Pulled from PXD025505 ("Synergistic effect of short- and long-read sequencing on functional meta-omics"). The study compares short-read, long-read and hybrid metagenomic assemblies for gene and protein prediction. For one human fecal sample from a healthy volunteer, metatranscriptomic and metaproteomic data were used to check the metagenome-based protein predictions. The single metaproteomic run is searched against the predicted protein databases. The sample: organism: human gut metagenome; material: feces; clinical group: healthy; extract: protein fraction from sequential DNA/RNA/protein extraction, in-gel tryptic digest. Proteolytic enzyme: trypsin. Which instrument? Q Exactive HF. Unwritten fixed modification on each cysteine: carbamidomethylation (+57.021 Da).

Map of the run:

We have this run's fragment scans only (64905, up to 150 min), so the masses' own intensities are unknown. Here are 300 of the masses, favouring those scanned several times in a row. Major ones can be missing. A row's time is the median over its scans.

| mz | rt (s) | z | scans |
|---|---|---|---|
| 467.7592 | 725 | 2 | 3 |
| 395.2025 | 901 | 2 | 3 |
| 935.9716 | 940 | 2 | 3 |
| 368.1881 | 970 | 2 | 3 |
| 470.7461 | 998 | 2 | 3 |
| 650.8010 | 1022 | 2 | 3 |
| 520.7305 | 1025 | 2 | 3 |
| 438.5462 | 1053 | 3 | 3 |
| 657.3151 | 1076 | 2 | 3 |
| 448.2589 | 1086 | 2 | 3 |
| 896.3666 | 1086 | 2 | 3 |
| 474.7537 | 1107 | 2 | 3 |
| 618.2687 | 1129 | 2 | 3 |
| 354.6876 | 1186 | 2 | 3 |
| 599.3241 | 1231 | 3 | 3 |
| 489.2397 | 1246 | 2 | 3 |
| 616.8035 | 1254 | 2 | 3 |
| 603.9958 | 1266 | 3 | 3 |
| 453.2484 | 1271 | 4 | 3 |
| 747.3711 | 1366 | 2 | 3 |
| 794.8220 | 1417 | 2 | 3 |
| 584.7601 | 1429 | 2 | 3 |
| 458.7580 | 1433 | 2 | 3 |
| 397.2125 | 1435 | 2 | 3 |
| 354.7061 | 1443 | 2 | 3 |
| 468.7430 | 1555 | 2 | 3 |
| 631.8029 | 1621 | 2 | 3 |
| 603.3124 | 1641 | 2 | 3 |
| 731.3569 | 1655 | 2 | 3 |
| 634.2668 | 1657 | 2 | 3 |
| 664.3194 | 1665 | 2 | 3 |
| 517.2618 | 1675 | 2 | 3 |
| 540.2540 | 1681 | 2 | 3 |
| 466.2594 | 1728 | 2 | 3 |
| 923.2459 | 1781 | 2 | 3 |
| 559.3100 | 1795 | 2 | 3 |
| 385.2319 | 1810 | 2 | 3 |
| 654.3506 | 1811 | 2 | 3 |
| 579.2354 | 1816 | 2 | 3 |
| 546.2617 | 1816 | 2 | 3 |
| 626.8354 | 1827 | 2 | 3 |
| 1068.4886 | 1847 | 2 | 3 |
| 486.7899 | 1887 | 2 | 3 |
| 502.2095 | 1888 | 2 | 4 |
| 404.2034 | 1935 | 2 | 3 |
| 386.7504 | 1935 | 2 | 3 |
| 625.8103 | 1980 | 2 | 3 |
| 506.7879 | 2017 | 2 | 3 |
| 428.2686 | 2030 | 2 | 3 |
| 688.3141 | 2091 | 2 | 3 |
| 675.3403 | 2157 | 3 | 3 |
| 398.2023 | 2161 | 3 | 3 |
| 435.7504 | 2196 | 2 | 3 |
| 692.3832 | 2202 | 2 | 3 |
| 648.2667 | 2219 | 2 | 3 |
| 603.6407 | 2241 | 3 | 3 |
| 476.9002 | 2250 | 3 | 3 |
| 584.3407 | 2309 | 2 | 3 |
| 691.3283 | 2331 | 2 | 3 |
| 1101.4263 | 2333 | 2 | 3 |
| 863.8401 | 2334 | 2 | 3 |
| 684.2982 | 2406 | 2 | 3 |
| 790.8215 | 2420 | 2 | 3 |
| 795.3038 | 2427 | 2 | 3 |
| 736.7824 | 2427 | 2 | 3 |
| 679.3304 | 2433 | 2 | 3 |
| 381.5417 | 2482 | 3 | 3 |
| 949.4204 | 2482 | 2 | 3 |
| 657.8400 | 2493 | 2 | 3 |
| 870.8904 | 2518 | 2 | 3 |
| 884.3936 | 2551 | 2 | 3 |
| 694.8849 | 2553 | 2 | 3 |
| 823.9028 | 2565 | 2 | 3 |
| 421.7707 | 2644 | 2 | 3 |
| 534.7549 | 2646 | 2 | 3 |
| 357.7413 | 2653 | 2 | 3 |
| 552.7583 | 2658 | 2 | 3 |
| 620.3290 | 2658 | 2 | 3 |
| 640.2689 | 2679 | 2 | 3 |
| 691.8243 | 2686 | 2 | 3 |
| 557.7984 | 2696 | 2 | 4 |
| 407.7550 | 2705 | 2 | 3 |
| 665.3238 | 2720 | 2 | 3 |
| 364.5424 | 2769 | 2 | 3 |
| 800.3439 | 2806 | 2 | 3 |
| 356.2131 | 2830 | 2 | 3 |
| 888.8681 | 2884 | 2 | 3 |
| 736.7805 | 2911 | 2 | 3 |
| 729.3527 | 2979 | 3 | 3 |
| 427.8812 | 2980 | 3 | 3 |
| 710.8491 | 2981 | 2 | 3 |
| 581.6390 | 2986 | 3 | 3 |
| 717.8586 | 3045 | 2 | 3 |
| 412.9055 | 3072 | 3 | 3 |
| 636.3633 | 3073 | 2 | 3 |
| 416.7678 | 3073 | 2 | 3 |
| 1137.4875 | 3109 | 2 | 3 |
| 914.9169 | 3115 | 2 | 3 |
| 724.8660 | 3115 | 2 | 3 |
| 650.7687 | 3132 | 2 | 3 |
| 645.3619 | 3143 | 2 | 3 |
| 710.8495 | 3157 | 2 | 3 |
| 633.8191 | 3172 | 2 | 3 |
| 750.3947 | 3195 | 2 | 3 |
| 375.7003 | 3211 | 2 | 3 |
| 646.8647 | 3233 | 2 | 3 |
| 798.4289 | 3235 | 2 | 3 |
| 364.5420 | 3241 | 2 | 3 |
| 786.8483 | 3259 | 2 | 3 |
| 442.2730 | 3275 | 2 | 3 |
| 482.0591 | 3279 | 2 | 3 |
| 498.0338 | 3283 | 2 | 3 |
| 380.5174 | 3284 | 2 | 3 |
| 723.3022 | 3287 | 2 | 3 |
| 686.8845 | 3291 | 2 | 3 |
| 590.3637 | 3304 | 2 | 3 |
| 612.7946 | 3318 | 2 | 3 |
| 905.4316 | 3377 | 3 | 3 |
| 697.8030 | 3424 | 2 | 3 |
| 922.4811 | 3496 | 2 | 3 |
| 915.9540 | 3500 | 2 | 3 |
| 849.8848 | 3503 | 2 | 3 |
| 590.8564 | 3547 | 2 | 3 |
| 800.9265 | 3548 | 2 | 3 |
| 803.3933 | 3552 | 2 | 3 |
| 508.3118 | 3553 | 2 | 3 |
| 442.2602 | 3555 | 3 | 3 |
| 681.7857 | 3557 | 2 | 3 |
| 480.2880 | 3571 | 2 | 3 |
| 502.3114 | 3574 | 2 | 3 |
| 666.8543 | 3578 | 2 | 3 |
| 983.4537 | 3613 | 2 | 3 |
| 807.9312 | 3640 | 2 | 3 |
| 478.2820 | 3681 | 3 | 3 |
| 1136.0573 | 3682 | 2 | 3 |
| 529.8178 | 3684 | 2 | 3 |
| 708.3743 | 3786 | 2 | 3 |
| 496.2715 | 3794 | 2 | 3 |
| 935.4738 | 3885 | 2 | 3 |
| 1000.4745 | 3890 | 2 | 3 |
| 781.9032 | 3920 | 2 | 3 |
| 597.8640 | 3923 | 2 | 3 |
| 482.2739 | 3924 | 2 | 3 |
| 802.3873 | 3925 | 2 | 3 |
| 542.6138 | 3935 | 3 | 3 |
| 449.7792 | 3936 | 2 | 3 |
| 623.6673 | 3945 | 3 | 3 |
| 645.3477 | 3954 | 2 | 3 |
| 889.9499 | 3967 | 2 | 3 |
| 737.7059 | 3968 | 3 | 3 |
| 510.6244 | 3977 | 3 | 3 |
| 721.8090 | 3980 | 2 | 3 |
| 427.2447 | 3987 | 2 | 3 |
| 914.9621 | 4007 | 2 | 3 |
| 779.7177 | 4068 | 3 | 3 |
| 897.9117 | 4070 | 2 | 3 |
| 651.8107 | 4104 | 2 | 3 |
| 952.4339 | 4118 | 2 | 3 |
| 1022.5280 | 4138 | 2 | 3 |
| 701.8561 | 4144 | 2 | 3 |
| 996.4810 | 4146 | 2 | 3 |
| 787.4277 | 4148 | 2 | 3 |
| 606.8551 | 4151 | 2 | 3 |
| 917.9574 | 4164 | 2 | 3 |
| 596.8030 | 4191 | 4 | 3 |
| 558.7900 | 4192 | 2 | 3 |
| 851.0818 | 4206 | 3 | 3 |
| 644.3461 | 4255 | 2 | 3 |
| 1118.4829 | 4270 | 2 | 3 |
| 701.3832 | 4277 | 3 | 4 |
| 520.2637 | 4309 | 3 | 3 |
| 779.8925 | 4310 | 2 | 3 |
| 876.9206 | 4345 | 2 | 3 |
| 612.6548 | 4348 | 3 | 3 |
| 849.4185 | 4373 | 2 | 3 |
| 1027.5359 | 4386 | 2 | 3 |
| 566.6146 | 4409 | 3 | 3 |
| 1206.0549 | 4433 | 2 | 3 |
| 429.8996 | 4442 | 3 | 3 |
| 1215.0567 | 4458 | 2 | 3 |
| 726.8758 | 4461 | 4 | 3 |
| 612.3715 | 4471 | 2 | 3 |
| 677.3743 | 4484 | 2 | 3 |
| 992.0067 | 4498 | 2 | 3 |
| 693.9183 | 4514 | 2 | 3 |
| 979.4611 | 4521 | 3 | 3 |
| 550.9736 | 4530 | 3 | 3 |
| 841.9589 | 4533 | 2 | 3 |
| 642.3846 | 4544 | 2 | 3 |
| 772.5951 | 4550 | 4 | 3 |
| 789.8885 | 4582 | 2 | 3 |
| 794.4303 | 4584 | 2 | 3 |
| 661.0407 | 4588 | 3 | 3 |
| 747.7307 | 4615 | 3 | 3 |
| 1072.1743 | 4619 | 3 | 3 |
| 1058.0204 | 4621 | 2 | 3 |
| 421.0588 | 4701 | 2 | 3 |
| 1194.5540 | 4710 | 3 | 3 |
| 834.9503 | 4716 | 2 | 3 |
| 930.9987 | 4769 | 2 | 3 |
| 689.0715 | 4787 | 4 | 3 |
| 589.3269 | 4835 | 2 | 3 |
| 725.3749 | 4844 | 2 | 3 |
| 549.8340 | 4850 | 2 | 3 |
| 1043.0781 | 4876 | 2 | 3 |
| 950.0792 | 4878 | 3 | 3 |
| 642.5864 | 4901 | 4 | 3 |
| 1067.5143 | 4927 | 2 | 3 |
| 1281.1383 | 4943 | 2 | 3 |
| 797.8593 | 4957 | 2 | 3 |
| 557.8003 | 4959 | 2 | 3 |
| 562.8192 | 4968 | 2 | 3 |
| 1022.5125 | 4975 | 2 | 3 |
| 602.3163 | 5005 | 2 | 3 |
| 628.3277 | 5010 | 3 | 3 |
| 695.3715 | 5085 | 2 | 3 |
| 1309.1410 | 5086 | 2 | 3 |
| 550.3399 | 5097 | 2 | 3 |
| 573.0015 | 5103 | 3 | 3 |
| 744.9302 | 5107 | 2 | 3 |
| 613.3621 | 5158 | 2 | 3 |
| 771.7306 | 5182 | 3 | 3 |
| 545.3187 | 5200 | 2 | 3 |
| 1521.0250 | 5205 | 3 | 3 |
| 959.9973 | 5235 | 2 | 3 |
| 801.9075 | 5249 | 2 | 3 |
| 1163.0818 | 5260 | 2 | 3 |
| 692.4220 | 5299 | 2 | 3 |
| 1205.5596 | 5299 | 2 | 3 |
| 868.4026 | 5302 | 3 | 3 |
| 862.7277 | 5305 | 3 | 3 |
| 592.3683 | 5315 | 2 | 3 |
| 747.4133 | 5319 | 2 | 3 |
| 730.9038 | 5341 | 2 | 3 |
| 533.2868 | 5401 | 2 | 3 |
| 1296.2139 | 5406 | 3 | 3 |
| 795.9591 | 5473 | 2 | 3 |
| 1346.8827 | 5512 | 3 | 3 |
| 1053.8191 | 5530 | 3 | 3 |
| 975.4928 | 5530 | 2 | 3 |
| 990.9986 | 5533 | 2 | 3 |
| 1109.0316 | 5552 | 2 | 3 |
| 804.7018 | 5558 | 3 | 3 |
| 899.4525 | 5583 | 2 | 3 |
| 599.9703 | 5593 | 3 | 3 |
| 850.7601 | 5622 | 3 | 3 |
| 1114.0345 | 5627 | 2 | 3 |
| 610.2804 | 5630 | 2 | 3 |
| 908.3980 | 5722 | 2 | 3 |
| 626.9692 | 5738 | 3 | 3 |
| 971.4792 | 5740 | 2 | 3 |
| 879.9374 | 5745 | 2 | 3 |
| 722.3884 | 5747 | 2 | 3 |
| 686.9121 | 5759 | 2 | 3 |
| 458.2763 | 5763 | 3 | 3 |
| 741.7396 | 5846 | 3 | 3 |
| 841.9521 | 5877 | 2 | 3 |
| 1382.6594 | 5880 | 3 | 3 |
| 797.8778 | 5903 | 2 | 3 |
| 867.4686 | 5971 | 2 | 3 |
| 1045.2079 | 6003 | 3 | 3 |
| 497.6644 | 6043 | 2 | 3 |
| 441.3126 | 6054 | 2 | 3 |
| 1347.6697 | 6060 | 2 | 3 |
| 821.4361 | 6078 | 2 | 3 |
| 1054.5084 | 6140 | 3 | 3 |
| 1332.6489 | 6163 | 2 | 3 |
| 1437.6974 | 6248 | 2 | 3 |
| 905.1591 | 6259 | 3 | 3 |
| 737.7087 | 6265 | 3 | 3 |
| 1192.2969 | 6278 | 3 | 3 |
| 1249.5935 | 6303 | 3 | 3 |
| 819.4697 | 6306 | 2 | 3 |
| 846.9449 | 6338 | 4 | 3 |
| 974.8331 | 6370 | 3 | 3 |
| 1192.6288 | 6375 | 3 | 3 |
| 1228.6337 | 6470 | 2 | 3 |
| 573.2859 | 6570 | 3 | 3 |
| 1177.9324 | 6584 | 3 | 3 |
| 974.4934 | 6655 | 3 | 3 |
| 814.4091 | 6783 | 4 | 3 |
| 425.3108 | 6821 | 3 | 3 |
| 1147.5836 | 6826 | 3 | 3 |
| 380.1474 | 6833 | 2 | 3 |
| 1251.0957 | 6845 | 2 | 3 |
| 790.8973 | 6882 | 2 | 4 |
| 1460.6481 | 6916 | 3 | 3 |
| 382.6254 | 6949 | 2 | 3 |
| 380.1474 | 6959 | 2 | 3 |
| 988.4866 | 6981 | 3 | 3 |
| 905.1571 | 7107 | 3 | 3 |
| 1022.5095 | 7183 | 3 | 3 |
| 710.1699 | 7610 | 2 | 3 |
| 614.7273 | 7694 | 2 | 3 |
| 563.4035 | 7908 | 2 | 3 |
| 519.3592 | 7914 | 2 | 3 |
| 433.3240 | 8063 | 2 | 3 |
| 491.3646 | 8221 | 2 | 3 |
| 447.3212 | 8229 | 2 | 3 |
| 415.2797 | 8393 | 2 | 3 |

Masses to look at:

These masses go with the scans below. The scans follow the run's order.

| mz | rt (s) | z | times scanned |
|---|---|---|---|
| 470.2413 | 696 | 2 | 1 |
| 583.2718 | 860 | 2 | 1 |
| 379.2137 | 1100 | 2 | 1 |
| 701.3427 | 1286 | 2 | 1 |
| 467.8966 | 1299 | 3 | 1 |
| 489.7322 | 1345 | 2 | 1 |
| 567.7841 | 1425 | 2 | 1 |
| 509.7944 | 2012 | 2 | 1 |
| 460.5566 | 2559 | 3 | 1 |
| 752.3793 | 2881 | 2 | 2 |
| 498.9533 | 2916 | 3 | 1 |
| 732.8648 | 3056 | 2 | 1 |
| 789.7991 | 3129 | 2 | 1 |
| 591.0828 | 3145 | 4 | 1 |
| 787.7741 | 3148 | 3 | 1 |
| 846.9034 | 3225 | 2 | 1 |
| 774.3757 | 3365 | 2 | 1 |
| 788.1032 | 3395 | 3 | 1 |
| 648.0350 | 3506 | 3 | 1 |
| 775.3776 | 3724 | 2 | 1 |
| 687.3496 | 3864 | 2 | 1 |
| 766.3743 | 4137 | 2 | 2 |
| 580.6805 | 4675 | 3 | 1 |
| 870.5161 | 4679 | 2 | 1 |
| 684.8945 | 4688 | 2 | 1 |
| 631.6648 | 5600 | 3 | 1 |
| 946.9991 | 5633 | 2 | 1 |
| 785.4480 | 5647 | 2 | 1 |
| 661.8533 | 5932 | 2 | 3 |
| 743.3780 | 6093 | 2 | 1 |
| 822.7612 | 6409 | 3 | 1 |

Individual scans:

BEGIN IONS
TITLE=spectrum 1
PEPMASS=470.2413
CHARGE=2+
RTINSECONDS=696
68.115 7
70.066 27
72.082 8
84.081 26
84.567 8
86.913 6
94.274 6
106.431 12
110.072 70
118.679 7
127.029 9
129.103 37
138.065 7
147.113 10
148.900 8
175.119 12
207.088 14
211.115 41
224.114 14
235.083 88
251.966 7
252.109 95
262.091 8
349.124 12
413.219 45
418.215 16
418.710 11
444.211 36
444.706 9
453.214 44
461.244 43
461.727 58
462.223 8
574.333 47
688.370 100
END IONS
Fragment assignments:
- 175.119: y1
- 461.244: y4
- 574.333: y5
- 688.370: y6
- 413.219: y7^2
- 252.109: b2
- 235.083: b2-17
- 349.124: b3-17
- 224.114: a2
- 461.727: parent-17^2
- 110.072: immonium H
Rank 1: NHNIANTR, probability 0.99

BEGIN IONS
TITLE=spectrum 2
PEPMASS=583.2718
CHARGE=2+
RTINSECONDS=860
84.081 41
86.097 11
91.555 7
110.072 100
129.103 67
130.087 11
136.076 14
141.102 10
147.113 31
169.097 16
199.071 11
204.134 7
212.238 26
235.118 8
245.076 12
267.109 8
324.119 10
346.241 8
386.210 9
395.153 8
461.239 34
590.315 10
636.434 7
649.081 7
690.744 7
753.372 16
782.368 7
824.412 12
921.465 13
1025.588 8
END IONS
Fragment assignments:
- 147.113: y1
- 346.241: y3
- 590.315: y5
- 753.372: y6
- 824.412: y7
- 921.465: y8
- 461.239: y8^2
- 245.076: b2
- 129.103: y1-18
- 130.087: y1-17
- 324.119: b3-18
- 395.153: b4-18
- 84.081: immonium K-17
- 136.076: immonium Y
Rank 1: EDPAYEDAKK, probability 0.99

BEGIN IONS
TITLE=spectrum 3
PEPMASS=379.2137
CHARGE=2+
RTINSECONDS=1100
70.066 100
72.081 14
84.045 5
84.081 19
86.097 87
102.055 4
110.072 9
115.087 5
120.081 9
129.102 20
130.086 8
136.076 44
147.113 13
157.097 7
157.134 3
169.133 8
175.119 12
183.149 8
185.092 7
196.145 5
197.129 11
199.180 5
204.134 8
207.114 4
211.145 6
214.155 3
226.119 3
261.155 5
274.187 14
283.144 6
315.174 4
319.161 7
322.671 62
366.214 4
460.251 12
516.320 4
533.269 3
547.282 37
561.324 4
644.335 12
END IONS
Fragment assignments:
- 175.119: y1
- 274.187: y2
- 460.251: y4
- 547.282: y5
- 644.335: y6
- 322.671: y6^2
- 211.145: b2
- 183.149: a2
- 157.097: int. PS-28
- 185.092: int. PS
- 70.066: immonium P
- 72.081: immonium V
- 84.045: immonium E-18
- 86.097: immonium L/I
- 102.055: immonium E
Rank 1: LPSGEVR, probability 0.75; else other, probability 0.25

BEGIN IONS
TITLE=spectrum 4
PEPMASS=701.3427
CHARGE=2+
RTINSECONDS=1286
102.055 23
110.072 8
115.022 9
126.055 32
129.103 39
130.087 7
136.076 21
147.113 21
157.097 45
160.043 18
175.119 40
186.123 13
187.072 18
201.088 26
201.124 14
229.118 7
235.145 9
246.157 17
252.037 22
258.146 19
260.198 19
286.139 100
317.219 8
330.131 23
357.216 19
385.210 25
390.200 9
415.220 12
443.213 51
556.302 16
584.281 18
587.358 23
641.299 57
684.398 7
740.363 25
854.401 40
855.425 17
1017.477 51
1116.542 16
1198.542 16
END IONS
Fragment assignments:
- 147.113: y1
- 390.200: y3
- 584.281: y5
- 641.299: y6
- 740.363: y7
- 854.401: y8
- 1017.477: y9
- 1116.542: y10
- 157.097: b2
- 286.139: b3
- 385.210: b4
- 130.087: y1-17
- 129.103: a2
- 258.146: a3
- 187.072: int. GE
- 201.124: int. EV-28
- 229.118: int. EV
- 102.055: immonium E
- 110.072: immonium H
- 136.076: immonium Y
Rank 1: VGEVYNVGGHNEK, probability 0.99

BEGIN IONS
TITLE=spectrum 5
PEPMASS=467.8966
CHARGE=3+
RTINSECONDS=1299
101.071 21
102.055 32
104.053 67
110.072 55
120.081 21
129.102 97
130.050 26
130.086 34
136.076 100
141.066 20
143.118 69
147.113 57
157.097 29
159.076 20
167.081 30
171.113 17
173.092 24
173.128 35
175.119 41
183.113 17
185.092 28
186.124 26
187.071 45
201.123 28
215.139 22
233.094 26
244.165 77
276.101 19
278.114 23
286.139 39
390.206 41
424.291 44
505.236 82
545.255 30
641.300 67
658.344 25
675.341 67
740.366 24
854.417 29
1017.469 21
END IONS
Same neutral mass as scan 4, in a different charge state and at about the same time. The peaks in common include scan 4's b2, b3, y1, y6, y7, y8 and y9.
Fragment assignments:
- 147.113: y1
- 641.300: y6
- 740.366: y7
- 854.417: y8
- 1017.469: y9
- 157.097: b2
- 286.139: b3
- 130.086: y1-17
- 129.102: a2
- 102.055: immonium E
- 110.072: immonium H
- 136.076: immonium Y
Rank 1: VGEVYNVGGHNEK, probability 0.99

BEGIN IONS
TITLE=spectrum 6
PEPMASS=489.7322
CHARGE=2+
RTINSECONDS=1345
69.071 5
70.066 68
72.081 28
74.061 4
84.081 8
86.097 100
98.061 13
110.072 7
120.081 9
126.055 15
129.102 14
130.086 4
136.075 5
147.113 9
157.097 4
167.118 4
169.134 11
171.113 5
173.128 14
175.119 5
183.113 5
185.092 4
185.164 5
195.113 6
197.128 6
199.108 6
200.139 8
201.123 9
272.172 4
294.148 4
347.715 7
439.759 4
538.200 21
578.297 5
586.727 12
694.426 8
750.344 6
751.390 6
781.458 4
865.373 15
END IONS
Fragment assignments:
- 147.113: y1
- 750.344: y7
- 865.373: y8
- 129.102: y1-18
- 130.086: y1-17
- 201.123: a2
- 84.081: immonium K-17
- 86.097: immonium L/I
Rank 1: LDGESLCGK, probability 0.75; else other, probability 0.25

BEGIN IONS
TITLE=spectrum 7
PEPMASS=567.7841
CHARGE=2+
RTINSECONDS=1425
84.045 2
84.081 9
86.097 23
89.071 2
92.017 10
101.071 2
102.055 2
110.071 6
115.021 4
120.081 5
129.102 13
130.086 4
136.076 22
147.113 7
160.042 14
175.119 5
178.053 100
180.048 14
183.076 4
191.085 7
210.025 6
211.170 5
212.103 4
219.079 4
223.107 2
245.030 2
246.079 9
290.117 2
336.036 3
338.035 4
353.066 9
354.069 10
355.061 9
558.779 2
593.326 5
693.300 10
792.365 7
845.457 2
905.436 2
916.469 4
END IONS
Fragment assignments:
- 175.119: y1
- 693.300: y6
- 792.365: y7
- 905.436: y8
- 212.103: b2-18
- 101.071: a1
- 558.779: parent-18^2
- 84.045: immonium E-18
- 86.097: immonium L/I
- 102.055: immonium E
Rank 1: QTLVTGEACR, probability 0.90

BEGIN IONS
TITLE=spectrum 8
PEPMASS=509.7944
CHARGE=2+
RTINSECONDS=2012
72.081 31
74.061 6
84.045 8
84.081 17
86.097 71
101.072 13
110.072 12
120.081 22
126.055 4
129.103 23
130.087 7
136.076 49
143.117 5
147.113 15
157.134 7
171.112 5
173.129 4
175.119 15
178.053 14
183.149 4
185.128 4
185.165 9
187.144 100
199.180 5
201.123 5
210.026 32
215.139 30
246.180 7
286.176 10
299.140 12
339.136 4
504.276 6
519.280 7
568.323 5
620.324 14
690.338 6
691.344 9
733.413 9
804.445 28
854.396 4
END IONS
Fragment assignments:
- 147.113: y1
- 246.180: y2
- 519.280: y5
- 620.324: y6
- 733.413: y7
- 804.445: y8
- 215.139: b2
- 286.176: b3
- 129.103: y1-18
- 130.087: y1-17
- 74.061: a1
- 187.144: a2
- 157.134: int. IA-28
- 185.128: int. IA
- 72.081: immonium V
- 84.045: immonium E-18
- 84.081: immonium K-17
- 86.097: immonium L/I
Rank 1: TIALTGSEVK, probability 0.99

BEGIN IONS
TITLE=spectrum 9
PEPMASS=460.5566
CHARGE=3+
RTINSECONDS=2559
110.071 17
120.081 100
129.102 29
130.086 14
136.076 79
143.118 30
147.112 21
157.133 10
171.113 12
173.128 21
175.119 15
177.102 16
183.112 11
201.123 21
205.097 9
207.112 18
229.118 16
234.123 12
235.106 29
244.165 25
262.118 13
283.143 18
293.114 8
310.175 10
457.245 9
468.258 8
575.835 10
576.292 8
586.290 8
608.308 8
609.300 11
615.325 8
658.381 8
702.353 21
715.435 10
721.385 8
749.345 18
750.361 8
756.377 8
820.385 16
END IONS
Fragment assignments:
- 147.112: y1
- 244.165: y2
- 468.258: y4
- 615.325: y5
- 702.353: y6
- 229.118: b2
- 129.102: y1-18
- 130.086: y1-17
- 201.123: a2
- 110.071: immonium H
- 120.081: immonium F
Rank 1: LDFNSTSFSHPK, probability 0.99

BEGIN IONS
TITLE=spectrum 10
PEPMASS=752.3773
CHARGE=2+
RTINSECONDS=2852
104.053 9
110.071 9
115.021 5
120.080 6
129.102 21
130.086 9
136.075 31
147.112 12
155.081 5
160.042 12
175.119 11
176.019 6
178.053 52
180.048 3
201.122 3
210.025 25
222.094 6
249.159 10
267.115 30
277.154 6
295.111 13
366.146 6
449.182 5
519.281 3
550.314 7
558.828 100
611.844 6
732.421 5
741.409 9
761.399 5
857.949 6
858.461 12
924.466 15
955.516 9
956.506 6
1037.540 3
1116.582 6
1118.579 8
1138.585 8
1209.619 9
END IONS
Fragment assignments:
- 147.112: y1
- 519.281: y4
- 761.399: y6
- 924.466: y7
- 1037.540: y8
- 1138.585: y9
- 1209.619: y10
- 295.111: b2
- 366.146: b3
- 129.102: y1-18
- 130.086: y1-17
- 449.182: b4-18
- 267.115: a2
- 104.053: immonium M
- 136.075: immonium Y
Rank 1: MYATIYELKEDK, probability 0.99

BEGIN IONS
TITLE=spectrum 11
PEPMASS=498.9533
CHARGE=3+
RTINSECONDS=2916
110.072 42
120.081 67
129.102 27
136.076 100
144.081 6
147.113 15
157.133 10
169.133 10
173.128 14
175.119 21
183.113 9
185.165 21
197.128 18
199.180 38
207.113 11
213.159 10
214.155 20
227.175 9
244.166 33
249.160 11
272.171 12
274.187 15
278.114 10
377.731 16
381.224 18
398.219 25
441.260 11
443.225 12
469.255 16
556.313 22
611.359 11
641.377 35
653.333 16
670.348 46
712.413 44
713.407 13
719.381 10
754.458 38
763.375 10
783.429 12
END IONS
Fragment assignments:
- 147.113: y1
- 244.166: y2
- 381.224: y3
- 641.377: y5
- 712.413: y6
- 443.225: b5
- 556.313: b6
- 670.348: b7
- 783.429: b8
- 129.102: y1-18
- 120.081: b3-18^2
- 653.333: b7-17
- 398.219: int. FLH
- 469.255: int. AFLH
- 110.072: immonium H
Rank 1: KGAEGLNIAFLHPK, probability 0.99

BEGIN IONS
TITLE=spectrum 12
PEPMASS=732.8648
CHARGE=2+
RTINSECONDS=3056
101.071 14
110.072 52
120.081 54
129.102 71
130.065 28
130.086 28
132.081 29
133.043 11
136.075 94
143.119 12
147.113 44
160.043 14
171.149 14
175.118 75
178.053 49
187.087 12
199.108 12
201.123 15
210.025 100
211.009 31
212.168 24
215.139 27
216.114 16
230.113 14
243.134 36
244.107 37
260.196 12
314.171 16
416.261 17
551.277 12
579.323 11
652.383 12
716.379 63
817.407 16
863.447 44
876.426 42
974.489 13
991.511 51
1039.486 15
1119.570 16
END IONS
Fragment assignments:
- 175.118: y1
- 416.261: y4
- 579.323: y5
- 716.379: y6
- 863.447: y7
- 991.511: y8
- 1119.570: y9
- 244.107: b2
- 974.489: y8-17
- 216.114: a2
- 230.113: int. TQ
- 101.071: immonium Q
- 110.072: immonium H
- 120.081: immonium F
- 136.075: immonium Y
Rank 1: GWTQQFHYGAIR picked at isotope +1, probability 0.99

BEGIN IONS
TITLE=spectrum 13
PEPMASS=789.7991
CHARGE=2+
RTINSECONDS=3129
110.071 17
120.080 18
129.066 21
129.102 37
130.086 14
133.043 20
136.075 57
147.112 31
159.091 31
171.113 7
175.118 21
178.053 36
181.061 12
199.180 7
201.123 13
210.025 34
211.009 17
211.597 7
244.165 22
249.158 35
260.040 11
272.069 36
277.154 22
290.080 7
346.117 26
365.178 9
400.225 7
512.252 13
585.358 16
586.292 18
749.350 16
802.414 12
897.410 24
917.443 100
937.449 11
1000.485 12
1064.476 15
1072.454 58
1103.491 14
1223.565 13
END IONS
Fragment assignments:
- 147.112: y1
- 365.178: y3
- 512.252: y4
- 1072.454: y9
- 290.080: b2
- 129.102: y1-18
- 130.086: y1-17
- 272.069: b2-18
- 120.080: immonium F
- 133.043: immonium C(cam)
Rank 1: ECGCPTCMAFSMK, probability 0.90

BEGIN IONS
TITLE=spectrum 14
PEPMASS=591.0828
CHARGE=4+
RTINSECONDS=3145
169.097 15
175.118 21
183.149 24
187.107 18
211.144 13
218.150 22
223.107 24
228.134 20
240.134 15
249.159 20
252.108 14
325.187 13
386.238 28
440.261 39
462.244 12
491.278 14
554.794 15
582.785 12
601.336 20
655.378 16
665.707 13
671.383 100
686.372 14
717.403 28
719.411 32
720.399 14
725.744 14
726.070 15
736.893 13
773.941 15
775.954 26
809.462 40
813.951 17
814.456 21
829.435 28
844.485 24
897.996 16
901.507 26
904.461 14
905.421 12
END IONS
Fragment assignments:
- 218.150: y2
- 386.238: y4
- 655.378: y13^2
- 719.411: y14^2
- 775.954: y15^2
- 844.485: y16^2
- 901.507: y17^2
- 601.336: y17^3
- 671.383: y19^3
- 725.744: y20^3
- 187.107: b2
- 809.462: y9-18
- 169.097: b2-18
- 183.149: int. PI-28
- 211.144: int. PI
- 228.134: int. IN
- 240.134: int. APA
- 252.108: int. NH
- 325.187: int. PIN
- 440.261: int. RPVS
- 462.244: int. PINH
Rank 1: VSYPINHIQNIVRPVSSAPAAK, probability 0.90

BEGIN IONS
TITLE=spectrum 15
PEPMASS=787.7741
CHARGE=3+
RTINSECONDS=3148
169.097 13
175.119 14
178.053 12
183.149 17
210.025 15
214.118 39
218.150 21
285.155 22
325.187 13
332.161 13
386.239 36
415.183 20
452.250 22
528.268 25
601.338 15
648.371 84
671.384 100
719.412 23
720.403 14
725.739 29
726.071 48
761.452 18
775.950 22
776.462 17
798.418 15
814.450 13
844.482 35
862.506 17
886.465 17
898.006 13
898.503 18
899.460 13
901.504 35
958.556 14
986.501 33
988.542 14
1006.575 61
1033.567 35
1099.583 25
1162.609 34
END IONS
The same neutral mass as scan 14, in a different charge state and at about the same time. Recurring here: that scan's y2, y4, y14^2, y15^2, y16^2, y17^2, y19^3 and y20^3.
Fragment assignments:
- 218.150: y2
- 386.239: y4
- 719.412: y14^2
- 775.950: y15^2
- 844.482: y16^2
- 901.504: y17^2
- 1006.575: y19^2
- 671.384: y19^3
- 725.739: y20^3
- 988.542: b18^2
- 169.097: b2-18
- 332.161: b3-18
- 1099.583: b21-17^2
- 325.187: int. PIN
- 726.071: y20^3 13C
Rank 1: VSYPINHIQNIVRPVSSAPAAK, probability 0.90

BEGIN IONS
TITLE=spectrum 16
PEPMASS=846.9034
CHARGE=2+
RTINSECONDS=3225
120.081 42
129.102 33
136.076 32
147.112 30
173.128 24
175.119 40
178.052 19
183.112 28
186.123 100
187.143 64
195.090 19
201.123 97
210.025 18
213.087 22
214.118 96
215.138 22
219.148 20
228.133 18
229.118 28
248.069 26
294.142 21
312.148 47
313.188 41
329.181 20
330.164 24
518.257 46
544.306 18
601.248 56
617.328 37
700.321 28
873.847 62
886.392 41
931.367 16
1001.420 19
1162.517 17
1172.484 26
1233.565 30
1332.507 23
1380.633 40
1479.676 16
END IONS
Fragment assignments:
- 147.112: y1
- 518.257: y5
- 617.328: y6
- 1162.517: y11
- 1233.565: y12
- 1380.633: y13
- 1479.676: y14
- 214.118: b2
- 313.188: b3
- 129.102: y1-18
- 201.123: y2-17
- 186.123: a2
- 120.081: immonium F
Rank 1: NVVFADDDTVVGENAK, probability 0.90

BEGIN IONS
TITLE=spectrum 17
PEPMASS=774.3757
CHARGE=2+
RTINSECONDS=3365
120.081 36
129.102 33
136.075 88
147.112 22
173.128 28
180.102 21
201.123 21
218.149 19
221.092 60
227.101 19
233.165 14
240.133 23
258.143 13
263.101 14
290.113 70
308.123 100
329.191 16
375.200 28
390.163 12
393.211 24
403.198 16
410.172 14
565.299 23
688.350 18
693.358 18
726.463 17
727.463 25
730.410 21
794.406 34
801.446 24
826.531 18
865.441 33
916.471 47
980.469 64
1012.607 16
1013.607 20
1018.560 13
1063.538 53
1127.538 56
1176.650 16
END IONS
Fragment assignments:
- 147.112: y1
- 218.149: y2
- 565.299: y5
- 693.358: y6
- 794.406: y7
- 865.441: y8
- 980.469: y9
- 1127.538: y10
- 221.092: b2
- 308.123: b3
- 129.102: y1-18
- 201.123: y2-17
- 730.410: y7-64
- 801.446: y8-64
- 916.471: y9-64
- 1063.538: y10-64
- 290.113: b3-18
- 403.198: b4-18
- 240.133: int. GSL-18
- 258.143: int. GSL
- 263.101: int. FD
- 120.081: immonium F
- 136.075: immonium Y
Rank 1: YGSLFDATQTM[Oxidation]VAK, probability 0.99

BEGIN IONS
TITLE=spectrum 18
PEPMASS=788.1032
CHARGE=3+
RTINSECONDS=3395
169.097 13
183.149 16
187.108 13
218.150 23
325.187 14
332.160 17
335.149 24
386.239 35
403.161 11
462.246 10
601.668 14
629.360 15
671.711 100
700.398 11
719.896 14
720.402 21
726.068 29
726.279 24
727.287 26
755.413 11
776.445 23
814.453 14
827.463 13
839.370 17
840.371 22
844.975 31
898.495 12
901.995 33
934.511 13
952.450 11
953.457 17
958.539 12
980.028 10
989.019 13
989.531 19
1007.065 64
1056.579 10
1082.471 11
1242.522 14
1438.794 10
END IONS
Against scan 14, this peptide measures about 0.99 Da heavier. Shared peaks include scan 14's b2, y2 and y4. Moved by the same mass, divided by the ion's charge: scan 14's y14^2 to 719.896, y15^2 to 776.445, y16^2 to 844.975, y17^2 to 901.995, y19^3 to 671.711.
Fragment assignments:
- 218.150: y2
- 386.239: y4
- 827.463: y9
- 1438.794: y14
- 719.896: y14^2
- 776.445: y15^2
- 844.975: y16^2
- 901.995: y17^2
- 958.539: y18^2
- 1007.065: y19^2
- 671.711: y19^3
- 726.068: y20^3
- 187.108: b2
- 169.097: b2-18
- 332.160: b3-18
- 980.028: b18-18^2
- 325.187: int. PIN
- 462.246: int. PINH
- 720.402: y14^2 13C
Rank 1: VSYPINHIQN[Deamidated]IVRPVSSAPAAK, probability 0.65; else VSYPINHIQ[Deamidated]NIVRPVSSAPAAK, probability 0.20

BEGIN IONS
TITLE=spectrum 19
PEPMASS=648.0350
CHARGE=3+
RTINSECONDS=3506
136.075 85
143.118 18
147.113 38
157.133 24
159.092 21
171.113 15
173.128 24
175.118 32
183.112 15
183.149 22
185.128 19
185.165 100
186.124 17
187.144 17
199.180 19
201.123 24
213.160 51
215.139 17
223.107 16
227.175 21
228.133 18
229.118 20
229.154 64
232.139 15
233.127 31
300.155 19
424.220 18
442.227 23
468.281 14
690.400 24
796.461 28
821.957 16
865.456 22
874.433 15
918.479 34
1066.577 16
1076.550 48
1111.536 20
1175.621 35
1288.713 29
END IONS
Fragment assignments:
- 147.113: y1
- 918.479: y9
- 1076.550: y11
- 1175.621: y12
- 1288.713: y13
- 821.957: y17^2
- 865.456: y18^2
- 213.160: b2
- 185.165: a2
- 468.281: int. PGTVI
Rank 1: VISPGTVIVSAGGEVSDVKK, probability 0.90

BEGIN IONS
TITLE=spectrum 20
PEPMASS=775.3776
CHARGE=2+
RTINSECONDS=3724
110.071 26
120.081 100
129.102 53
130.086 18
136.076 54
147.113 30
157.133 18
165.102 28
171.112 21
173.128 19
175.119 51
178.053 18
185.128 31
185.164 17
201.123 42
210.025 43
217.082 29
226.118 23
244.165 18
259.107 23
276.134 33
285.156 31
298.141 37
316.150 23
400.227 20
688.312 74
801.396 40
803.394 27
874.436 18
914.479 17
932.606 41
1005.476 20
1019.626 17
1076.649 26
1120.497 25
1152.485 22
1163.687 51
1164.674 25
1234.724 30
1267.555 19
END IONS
Fragment assignments:
- 147.113: y1
- 688.312: y6
- 801.396: y7
- 914.479: y8
- 276.134: b2
- 129.102: y1-18
- 130.086: y1-17
- 259.107: b2-17
- 120.081: immonium F
Rank 1: FQQTMILPDDVDK, probability 0.85; else other, probability 0.15

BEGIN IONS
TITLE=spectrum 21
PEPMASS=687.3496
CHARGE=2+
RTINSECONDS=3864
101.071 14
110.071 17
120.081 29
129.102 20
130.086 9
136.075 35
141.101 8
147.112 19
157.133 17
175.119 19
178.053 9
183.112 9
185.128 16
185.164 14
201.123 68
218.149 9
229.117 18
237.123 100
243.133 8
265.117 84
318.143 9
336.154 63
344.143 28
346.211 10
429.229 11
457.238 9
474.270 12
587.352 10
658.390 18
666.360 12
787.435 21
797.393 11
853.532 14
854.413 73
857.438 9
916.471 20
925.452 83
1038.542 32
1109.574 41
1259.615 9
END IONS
Fragment assignments:
- 175.119: y1
- 666.360: y5
- 797.393: y6
- 854.413: y7
- 925.452: y8
- 1038.542: y9
- 1109.574: y10
- 265.117: b2
- 336.154: b3
- 318.143: b3-18
- 237.123: a2
- 157.133: int. AL-28
- 185.128: int. AL
- 136.075: immonium Y
Rank 1: TYALAGMNYTLR, probability 0.99

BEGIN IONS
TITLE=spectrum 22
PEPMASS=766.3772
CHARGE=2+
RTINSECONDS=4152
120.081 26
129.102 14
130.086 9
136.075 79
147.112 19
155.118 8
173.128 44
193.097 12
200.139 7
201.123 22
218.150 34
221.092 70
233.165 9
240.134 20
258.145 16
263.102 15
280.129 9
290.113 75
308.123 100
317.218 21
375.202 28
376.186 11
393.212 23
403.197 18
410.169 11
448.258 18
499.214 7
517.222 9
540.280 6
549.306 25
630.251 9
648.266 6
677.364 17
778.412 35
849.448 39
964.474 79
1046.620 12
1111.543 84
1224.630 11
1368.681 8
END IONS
Relative to scan 17, the neutral mass is about 16.00 Da lighter. Recurring here: that scan's b2, b3, y1 and y2. Shifted by that mass: that scan's y5 to 549.306, y6 to 677.364, y7 to 778.412, y8 to 849.448, y9 to 964.474.
Fragment assignments:
- 147.112: y1
- 218.150: y2
- 317.218: y3
- 448.258: y4
- 549.306: y5
- 677.364: y6
- 778.412: y7
- 849.448: y8
- 964.474: y9
- 1111.543: y10
- 1224.630: y11
- 1368.681: y13
- 221.092: b2
- 308.123: b3
- 129.102: y1-18
- 130.086: y1-17
- 200.139: y2-18
- 201.123: y2-17
- 290.113: b3-18
- 403.197: b4-18
- 193.097: a2
- 280.129: a3
- 240.134: int. GSL-18
- 258.145: int. GSL
- 263.102: int. FD
- 376.186: int. LFD
- 120.081: immonium F
- 136.075: immonium Y
Rank 1: YGSLFDATQTMVAK, probability 0.99

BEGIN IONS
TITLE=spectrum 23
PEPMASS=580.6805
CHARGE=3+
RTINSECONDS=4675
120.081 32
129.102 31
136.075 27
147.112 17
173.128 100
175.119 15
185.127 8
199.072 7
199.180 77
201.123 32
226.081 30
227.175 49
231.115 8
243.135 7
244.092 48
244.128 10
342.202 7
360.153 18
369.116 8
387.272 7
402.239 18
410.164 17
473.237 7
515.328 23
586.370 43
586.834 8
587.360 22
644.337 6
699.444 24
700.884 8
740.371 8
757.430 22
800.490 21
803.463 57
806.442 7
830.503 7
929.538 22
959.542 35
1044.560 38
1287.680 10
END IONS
Fragment assignments:
- 175.119: y1
- 387.272: y3
- 515.328: y4
- 586.370: y5
- 699.444: y6
- 800.490: y7
- 929.538: y8
- 1044.560: y9
- 586.834: y10^2
- 1287.680: y11
- 644.337: y11^2
- 700.884: y12^2
- 757.430: y13^2
- 227.175: b2
- 199.180: a2
- 342.202: int. ILD
Rank 1: ILILDKDETLAQVLR, probability 0.99

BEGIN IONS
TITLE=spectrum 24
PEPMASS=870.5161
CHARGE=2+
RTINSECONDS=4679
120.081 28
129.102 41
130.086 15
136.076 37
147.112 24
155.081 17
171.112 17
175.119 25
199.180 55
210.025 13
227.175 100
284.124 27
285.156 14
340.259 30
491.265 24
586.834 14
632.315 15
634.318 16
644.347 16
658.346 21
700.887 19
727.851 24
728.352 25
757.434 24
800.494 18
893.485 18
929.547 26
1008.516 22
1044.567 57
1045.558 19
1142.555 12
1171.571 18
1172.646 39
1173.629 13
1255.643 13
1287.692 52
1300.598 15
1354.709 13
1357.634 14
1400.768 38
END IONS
The same neutral mass as scan 23, at another charge and at about the same time. The peaks in common include that scan's y7, y8, y9, y10^2, y11, y11^2, y12^2 and y13^2.
Fragment assignments:
- 175.119: y1
- 800.494: y7
- 929.547: y8
- 1044.567: y9
- 1172.646: y10
- 586.834: y10^2
- 1287.692: y11
- 644.347: y11^2
- 1400.768: y12
- 700.887: y12^2
- 757.434: y13^2
- 227.175: b2
- 340.259: b3
- 199.180: a2
Rank 1: ILILDKDETLAQVLR, probability 0.99

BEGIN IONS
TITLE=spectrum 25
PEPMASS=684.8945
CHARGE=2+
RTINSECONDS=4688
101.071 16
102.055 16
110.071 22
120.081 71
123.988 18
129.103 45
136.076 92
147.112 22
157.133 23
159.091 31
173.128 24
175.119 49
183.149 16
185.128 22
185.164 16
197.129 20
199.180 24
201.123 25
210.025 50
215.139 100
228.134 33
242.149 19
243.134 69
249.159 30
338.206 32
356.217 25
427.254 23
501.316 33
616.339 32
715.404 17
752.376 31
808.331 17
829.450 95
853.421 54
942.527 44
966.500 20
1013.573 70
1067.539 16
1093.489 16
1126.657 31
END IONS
Fragment assignments:
- 175.119: y1
- 501.316: y4
- 616.339: y5
- 715.404: y6
- 829.450: y7
- 942.527: y8
- 1013.573: y9
- 1126.657: y10
- 243.134: b2
- 356.217: b3
- 427.254: b4
- 338.206: b3-18
- 102.055: a1
- 215.139: a2
- 157.133: int. IA-28
- 185.128: int. IA
- 228.134: int. IN
Rank 1: EIIAINVDVLNR, probability 0.99

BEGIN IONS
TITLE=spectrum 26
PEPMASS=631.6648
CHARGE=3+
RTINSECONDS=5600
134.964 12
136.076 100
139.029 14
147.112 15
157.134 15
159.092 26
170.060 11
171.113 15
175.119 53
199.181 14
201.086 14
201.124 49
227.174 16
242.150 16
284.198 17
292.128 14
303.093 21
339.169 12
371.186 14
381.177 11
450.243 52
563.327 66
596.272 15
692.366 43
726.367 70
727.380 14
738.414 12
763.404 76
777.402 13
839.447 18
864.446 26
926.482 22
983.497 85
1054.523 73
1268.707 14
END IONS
Fragment assignments:
- 175.119: y1
- 450.243: y3
- 563.327: y4
- 692.366: y5
- 763.404: y6
- 926.482: y7
- 983.497: y8
- 1054.523: y9
- 242.150: b2
- 371.186: b3
- 726.367: b7
- 839.447: b8
- 171.113: int. GI
- 201.086: int. AE
- 292.128: int. AGY
- 136.076: immonium Y
Rank 1: IQEGINALAGYAEIFQR, probability 0.99

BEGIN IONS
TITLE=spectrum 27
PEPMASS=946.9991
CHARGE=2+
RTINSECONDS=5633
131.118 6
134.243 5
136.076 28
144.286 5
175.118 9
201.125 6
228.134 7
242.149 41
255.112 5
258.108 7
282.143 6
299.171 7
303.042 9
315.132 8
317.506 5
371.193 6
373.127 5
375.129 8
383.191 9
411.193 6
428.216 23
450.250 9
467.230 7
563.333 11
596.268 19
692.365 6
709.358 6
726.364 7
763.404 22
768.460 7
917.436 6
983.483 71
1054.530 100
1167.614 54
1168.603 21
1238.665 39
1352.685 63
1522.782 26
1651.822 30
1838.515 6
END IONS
The same neutral mass as scan 26, at another charge. Shared peaks include that scan's b7, y1, y3, y4, y5, y6, y8 and y9.
Fragment assignments:
- 175.118: y1
- 450.250: y3
- 563.333: y4
- 692.365: y5
- 763.404: y6
- 983.483: y8
- 1054.530: y9
- 1167.614: y10
- 1238.665: y11
- 1352.685: y12
- 1522.782: y14
- 1651.822: y15
- 242.149: b2
- 371.193: b3
- 428.216: b4
- 726.364: b7
- 411.193: b4-17
- 709.358: b7-17
- 228.134: int. IN
- 258.108: int. QE
- 299.171: int. INA
- 136.076: immonium Y
Rank 1: IQEGINALAGYAEIFQR, probability 0.99

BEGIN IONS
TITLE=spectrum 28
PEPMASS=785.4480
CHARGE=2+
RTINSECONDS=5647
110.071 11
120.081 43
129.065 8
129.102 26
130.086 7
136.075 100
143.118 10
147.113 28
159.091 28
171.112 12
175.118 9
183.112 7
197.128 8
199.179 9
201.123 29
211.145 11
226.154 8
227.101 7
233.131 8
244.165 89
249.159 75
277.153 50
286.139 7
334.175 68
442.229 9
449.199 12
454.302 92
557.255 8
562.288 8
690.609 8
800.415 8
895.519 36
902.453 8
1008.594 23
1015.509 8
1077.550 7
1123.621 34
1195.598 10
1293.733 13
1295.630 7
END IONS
Fragment assignments:
- 147.113: y1
- 244.165: y2
- 454.302: y4
- 895.519: y9
- 1008.594: y10
- 1123.621: y11
- 1293.733: y13
- 277.153: b2
- 334.175: b3
- 562.288: b5
- 129.102: y1-18
- 130.086: y1-17
- 226.154: y2-18
- 249.159: a2
- 143.118: int. GI-28
- 171.112: int. GI
- 211.145: int. IP
- 286.139: int. GID
- 449.199: int. YGID
- 136.075: immonium Y
Rank 1: LYGIDLGGDVIPLPK, probability 0.99

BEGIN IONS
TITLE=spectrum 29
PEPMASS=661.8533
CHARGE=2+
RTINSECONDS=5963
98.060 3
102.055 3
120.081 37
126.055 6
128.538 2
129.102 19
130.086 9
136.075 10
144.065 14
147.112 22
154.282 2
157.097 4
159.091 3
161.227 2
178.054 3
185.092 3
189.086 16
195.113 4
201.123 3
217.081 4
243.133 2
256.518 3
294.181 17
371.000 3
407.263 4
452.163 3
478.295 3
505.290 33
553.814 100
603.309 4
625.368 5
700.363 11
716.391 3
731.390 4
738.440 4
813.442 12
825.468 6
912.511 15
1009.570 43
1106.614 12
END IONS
Fragment assignments:
- 147.112: y1
- 294.181: y2
- 407.263: y3
- 478.295: y4
- 625.368: y5
- 738.440: y6
- 912.511: y8
- 1009.570: y9
- 505.290: y9^2
- 1106.614: y10
- 553.814: y10^2
- 217.081: b2
- 129.102: y1-18
- 130.086: y1-17
- 189.086: a2
- 157.097: int. PS-28
- 185.092: int. PS
- 195.113: int. PP
- 201.123: int. SI
- 603.309: int. PSSIFA
- 120.081: immonium F
Rank 1: DTPPSSIFALFK, probability 0.99

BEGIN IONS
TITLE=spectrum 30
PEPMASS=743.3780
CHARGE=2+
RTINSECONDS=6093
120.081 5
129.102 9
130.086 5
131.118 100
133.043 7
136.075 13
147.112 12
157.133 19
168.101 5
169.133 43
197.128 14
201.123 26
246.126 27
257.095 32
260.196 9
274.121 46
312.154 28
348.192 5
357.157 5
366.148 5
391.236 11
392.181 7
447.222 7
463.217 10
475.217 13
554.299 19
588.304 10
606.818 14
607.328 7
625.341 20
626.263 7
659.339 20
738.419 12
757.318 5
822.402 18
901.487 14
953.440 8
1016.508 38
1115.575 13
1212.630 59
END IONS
Fragment assignments:
- 147.112: y1
- 260.196: y2
- 391.236: y3
- 554.299: y4
- 625.341: y5
- 738.419: y6
- 901.487: y7
- 1016.508: y8
- 1115.575: y9
- 1212.630: y10
- 606.818: y10^2
- 274.121: b2
- 129.102: y1-18
- 130.086: y1-17
- 246.126: a2
- 169.133: int. PV-28
- 197.128: int. PV
- 312.154: int. PVD
- 348.192: int. YLA
- 357.157: int. CPV
- 366.148: int. AYM
- 392.181: int. DYL
- 463.217: int. DYLA
- 475.217: int. PVDY
- 588.304: int. PVDYL
- 659.339: int. PVDYLA
- 133.043: immonium C(cam)
- 136.075: immonium Y
Rank 1: LCPVDYLAYMLK, probability 0.99

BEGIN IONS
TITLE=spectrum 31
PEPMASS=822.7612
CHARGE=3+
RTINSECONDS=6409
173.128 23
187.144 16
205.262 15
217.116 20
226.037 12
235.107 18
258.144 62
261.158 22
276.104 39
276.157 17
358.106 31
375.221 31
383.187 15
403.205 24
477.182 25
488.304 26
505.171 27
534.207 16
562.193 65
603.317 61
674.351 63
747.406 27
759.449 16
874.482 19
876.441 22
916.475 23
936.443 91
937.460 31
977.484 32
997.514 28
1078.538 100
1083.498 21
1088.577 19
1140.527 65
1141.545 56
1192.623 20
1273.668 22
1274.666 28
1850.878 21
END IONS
Fragment assignments:
- 276.157: y2
- 375.221: y3
- 488.304: y4
- 747.406: y6
- 876.441: y7
- 977.484: y8
- 1078.538: y9
- 997.514: b11
- 258.144: y2-18
- 1083.498: y20-17^2
Rank 1: VALENAASIAGMFLTTECVIVEK, probability 0.90

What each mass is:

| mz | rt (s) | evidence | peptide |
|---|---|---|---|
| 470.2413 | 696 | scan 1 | NHNIANTR |
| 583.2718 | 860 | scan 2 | EDPAYEDAKK |
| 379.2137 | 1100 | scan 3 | LPSGEVR (uncertain) |
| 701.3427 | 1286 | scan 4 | VGEVYNVGGHNEK |
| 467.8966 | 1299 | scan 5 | VGEVYNVGGHNEK |
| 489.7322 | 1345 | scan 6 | LDGESLCGK (uncertain) |
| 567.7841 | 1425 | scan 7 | QTLVTGEACR |
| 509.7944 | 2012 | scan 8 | TIALTGSEVK |
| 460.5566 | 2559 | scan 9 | LDFNSTSFSHPK |
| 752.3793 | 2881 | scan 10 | MYATIYELKEDK |
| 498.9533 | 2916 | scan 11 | KGAEGLNIAFLHPK |
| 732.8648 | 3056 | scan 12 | GWTQQFHYGAIR picked at isotope +1 |
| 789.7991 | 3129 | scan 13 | ECGCPTCMAFSMK |
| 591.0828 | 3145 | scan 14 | VSYPINHIQNIVRPVSSAPAAK |
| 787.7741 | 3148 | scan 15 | VSYPINHIQNIVRPVSSAPAAK |
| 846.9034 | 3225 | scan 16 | NVVFADDDTVVGENAK |
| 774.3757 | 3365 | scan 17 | YGSLFDATQTM[Oxidation]VAK |
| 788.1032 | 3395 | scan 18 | VSYPINHIQN[Deamidated]IVRPVSSAPAAK (site uncertain) |
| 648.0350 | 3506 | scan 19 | VISPGTVIVSAGGEVSDVKK |
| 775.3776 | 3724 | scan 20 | FQQTMILPDDVDK |
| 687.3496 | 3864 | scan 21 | TYALAGMNYTLR |
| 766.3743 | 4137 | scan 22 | YGSLFDATQTMVAK |
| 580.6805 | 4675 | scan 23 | ILILDKDETLAQVLR |
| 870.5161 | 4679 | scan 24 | ILILDKDETLAQVLR |
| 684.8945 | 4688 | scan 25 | EIIAINVDVLNR |
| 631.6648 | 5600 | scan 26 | IQEGINALAGYAEIFQR |
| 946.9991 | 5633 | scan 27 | IQEGINALAGYAEIFQR |
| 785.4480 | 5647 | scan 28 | LYGIDLGGDVIPLPK |
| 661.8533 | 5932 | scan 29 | DTPPSSIFALFK |
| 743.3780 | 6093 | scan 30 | LCPVDYLAYMLK |
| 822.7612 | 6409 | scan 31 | VALENAASIAGMFLTTECVIVEK |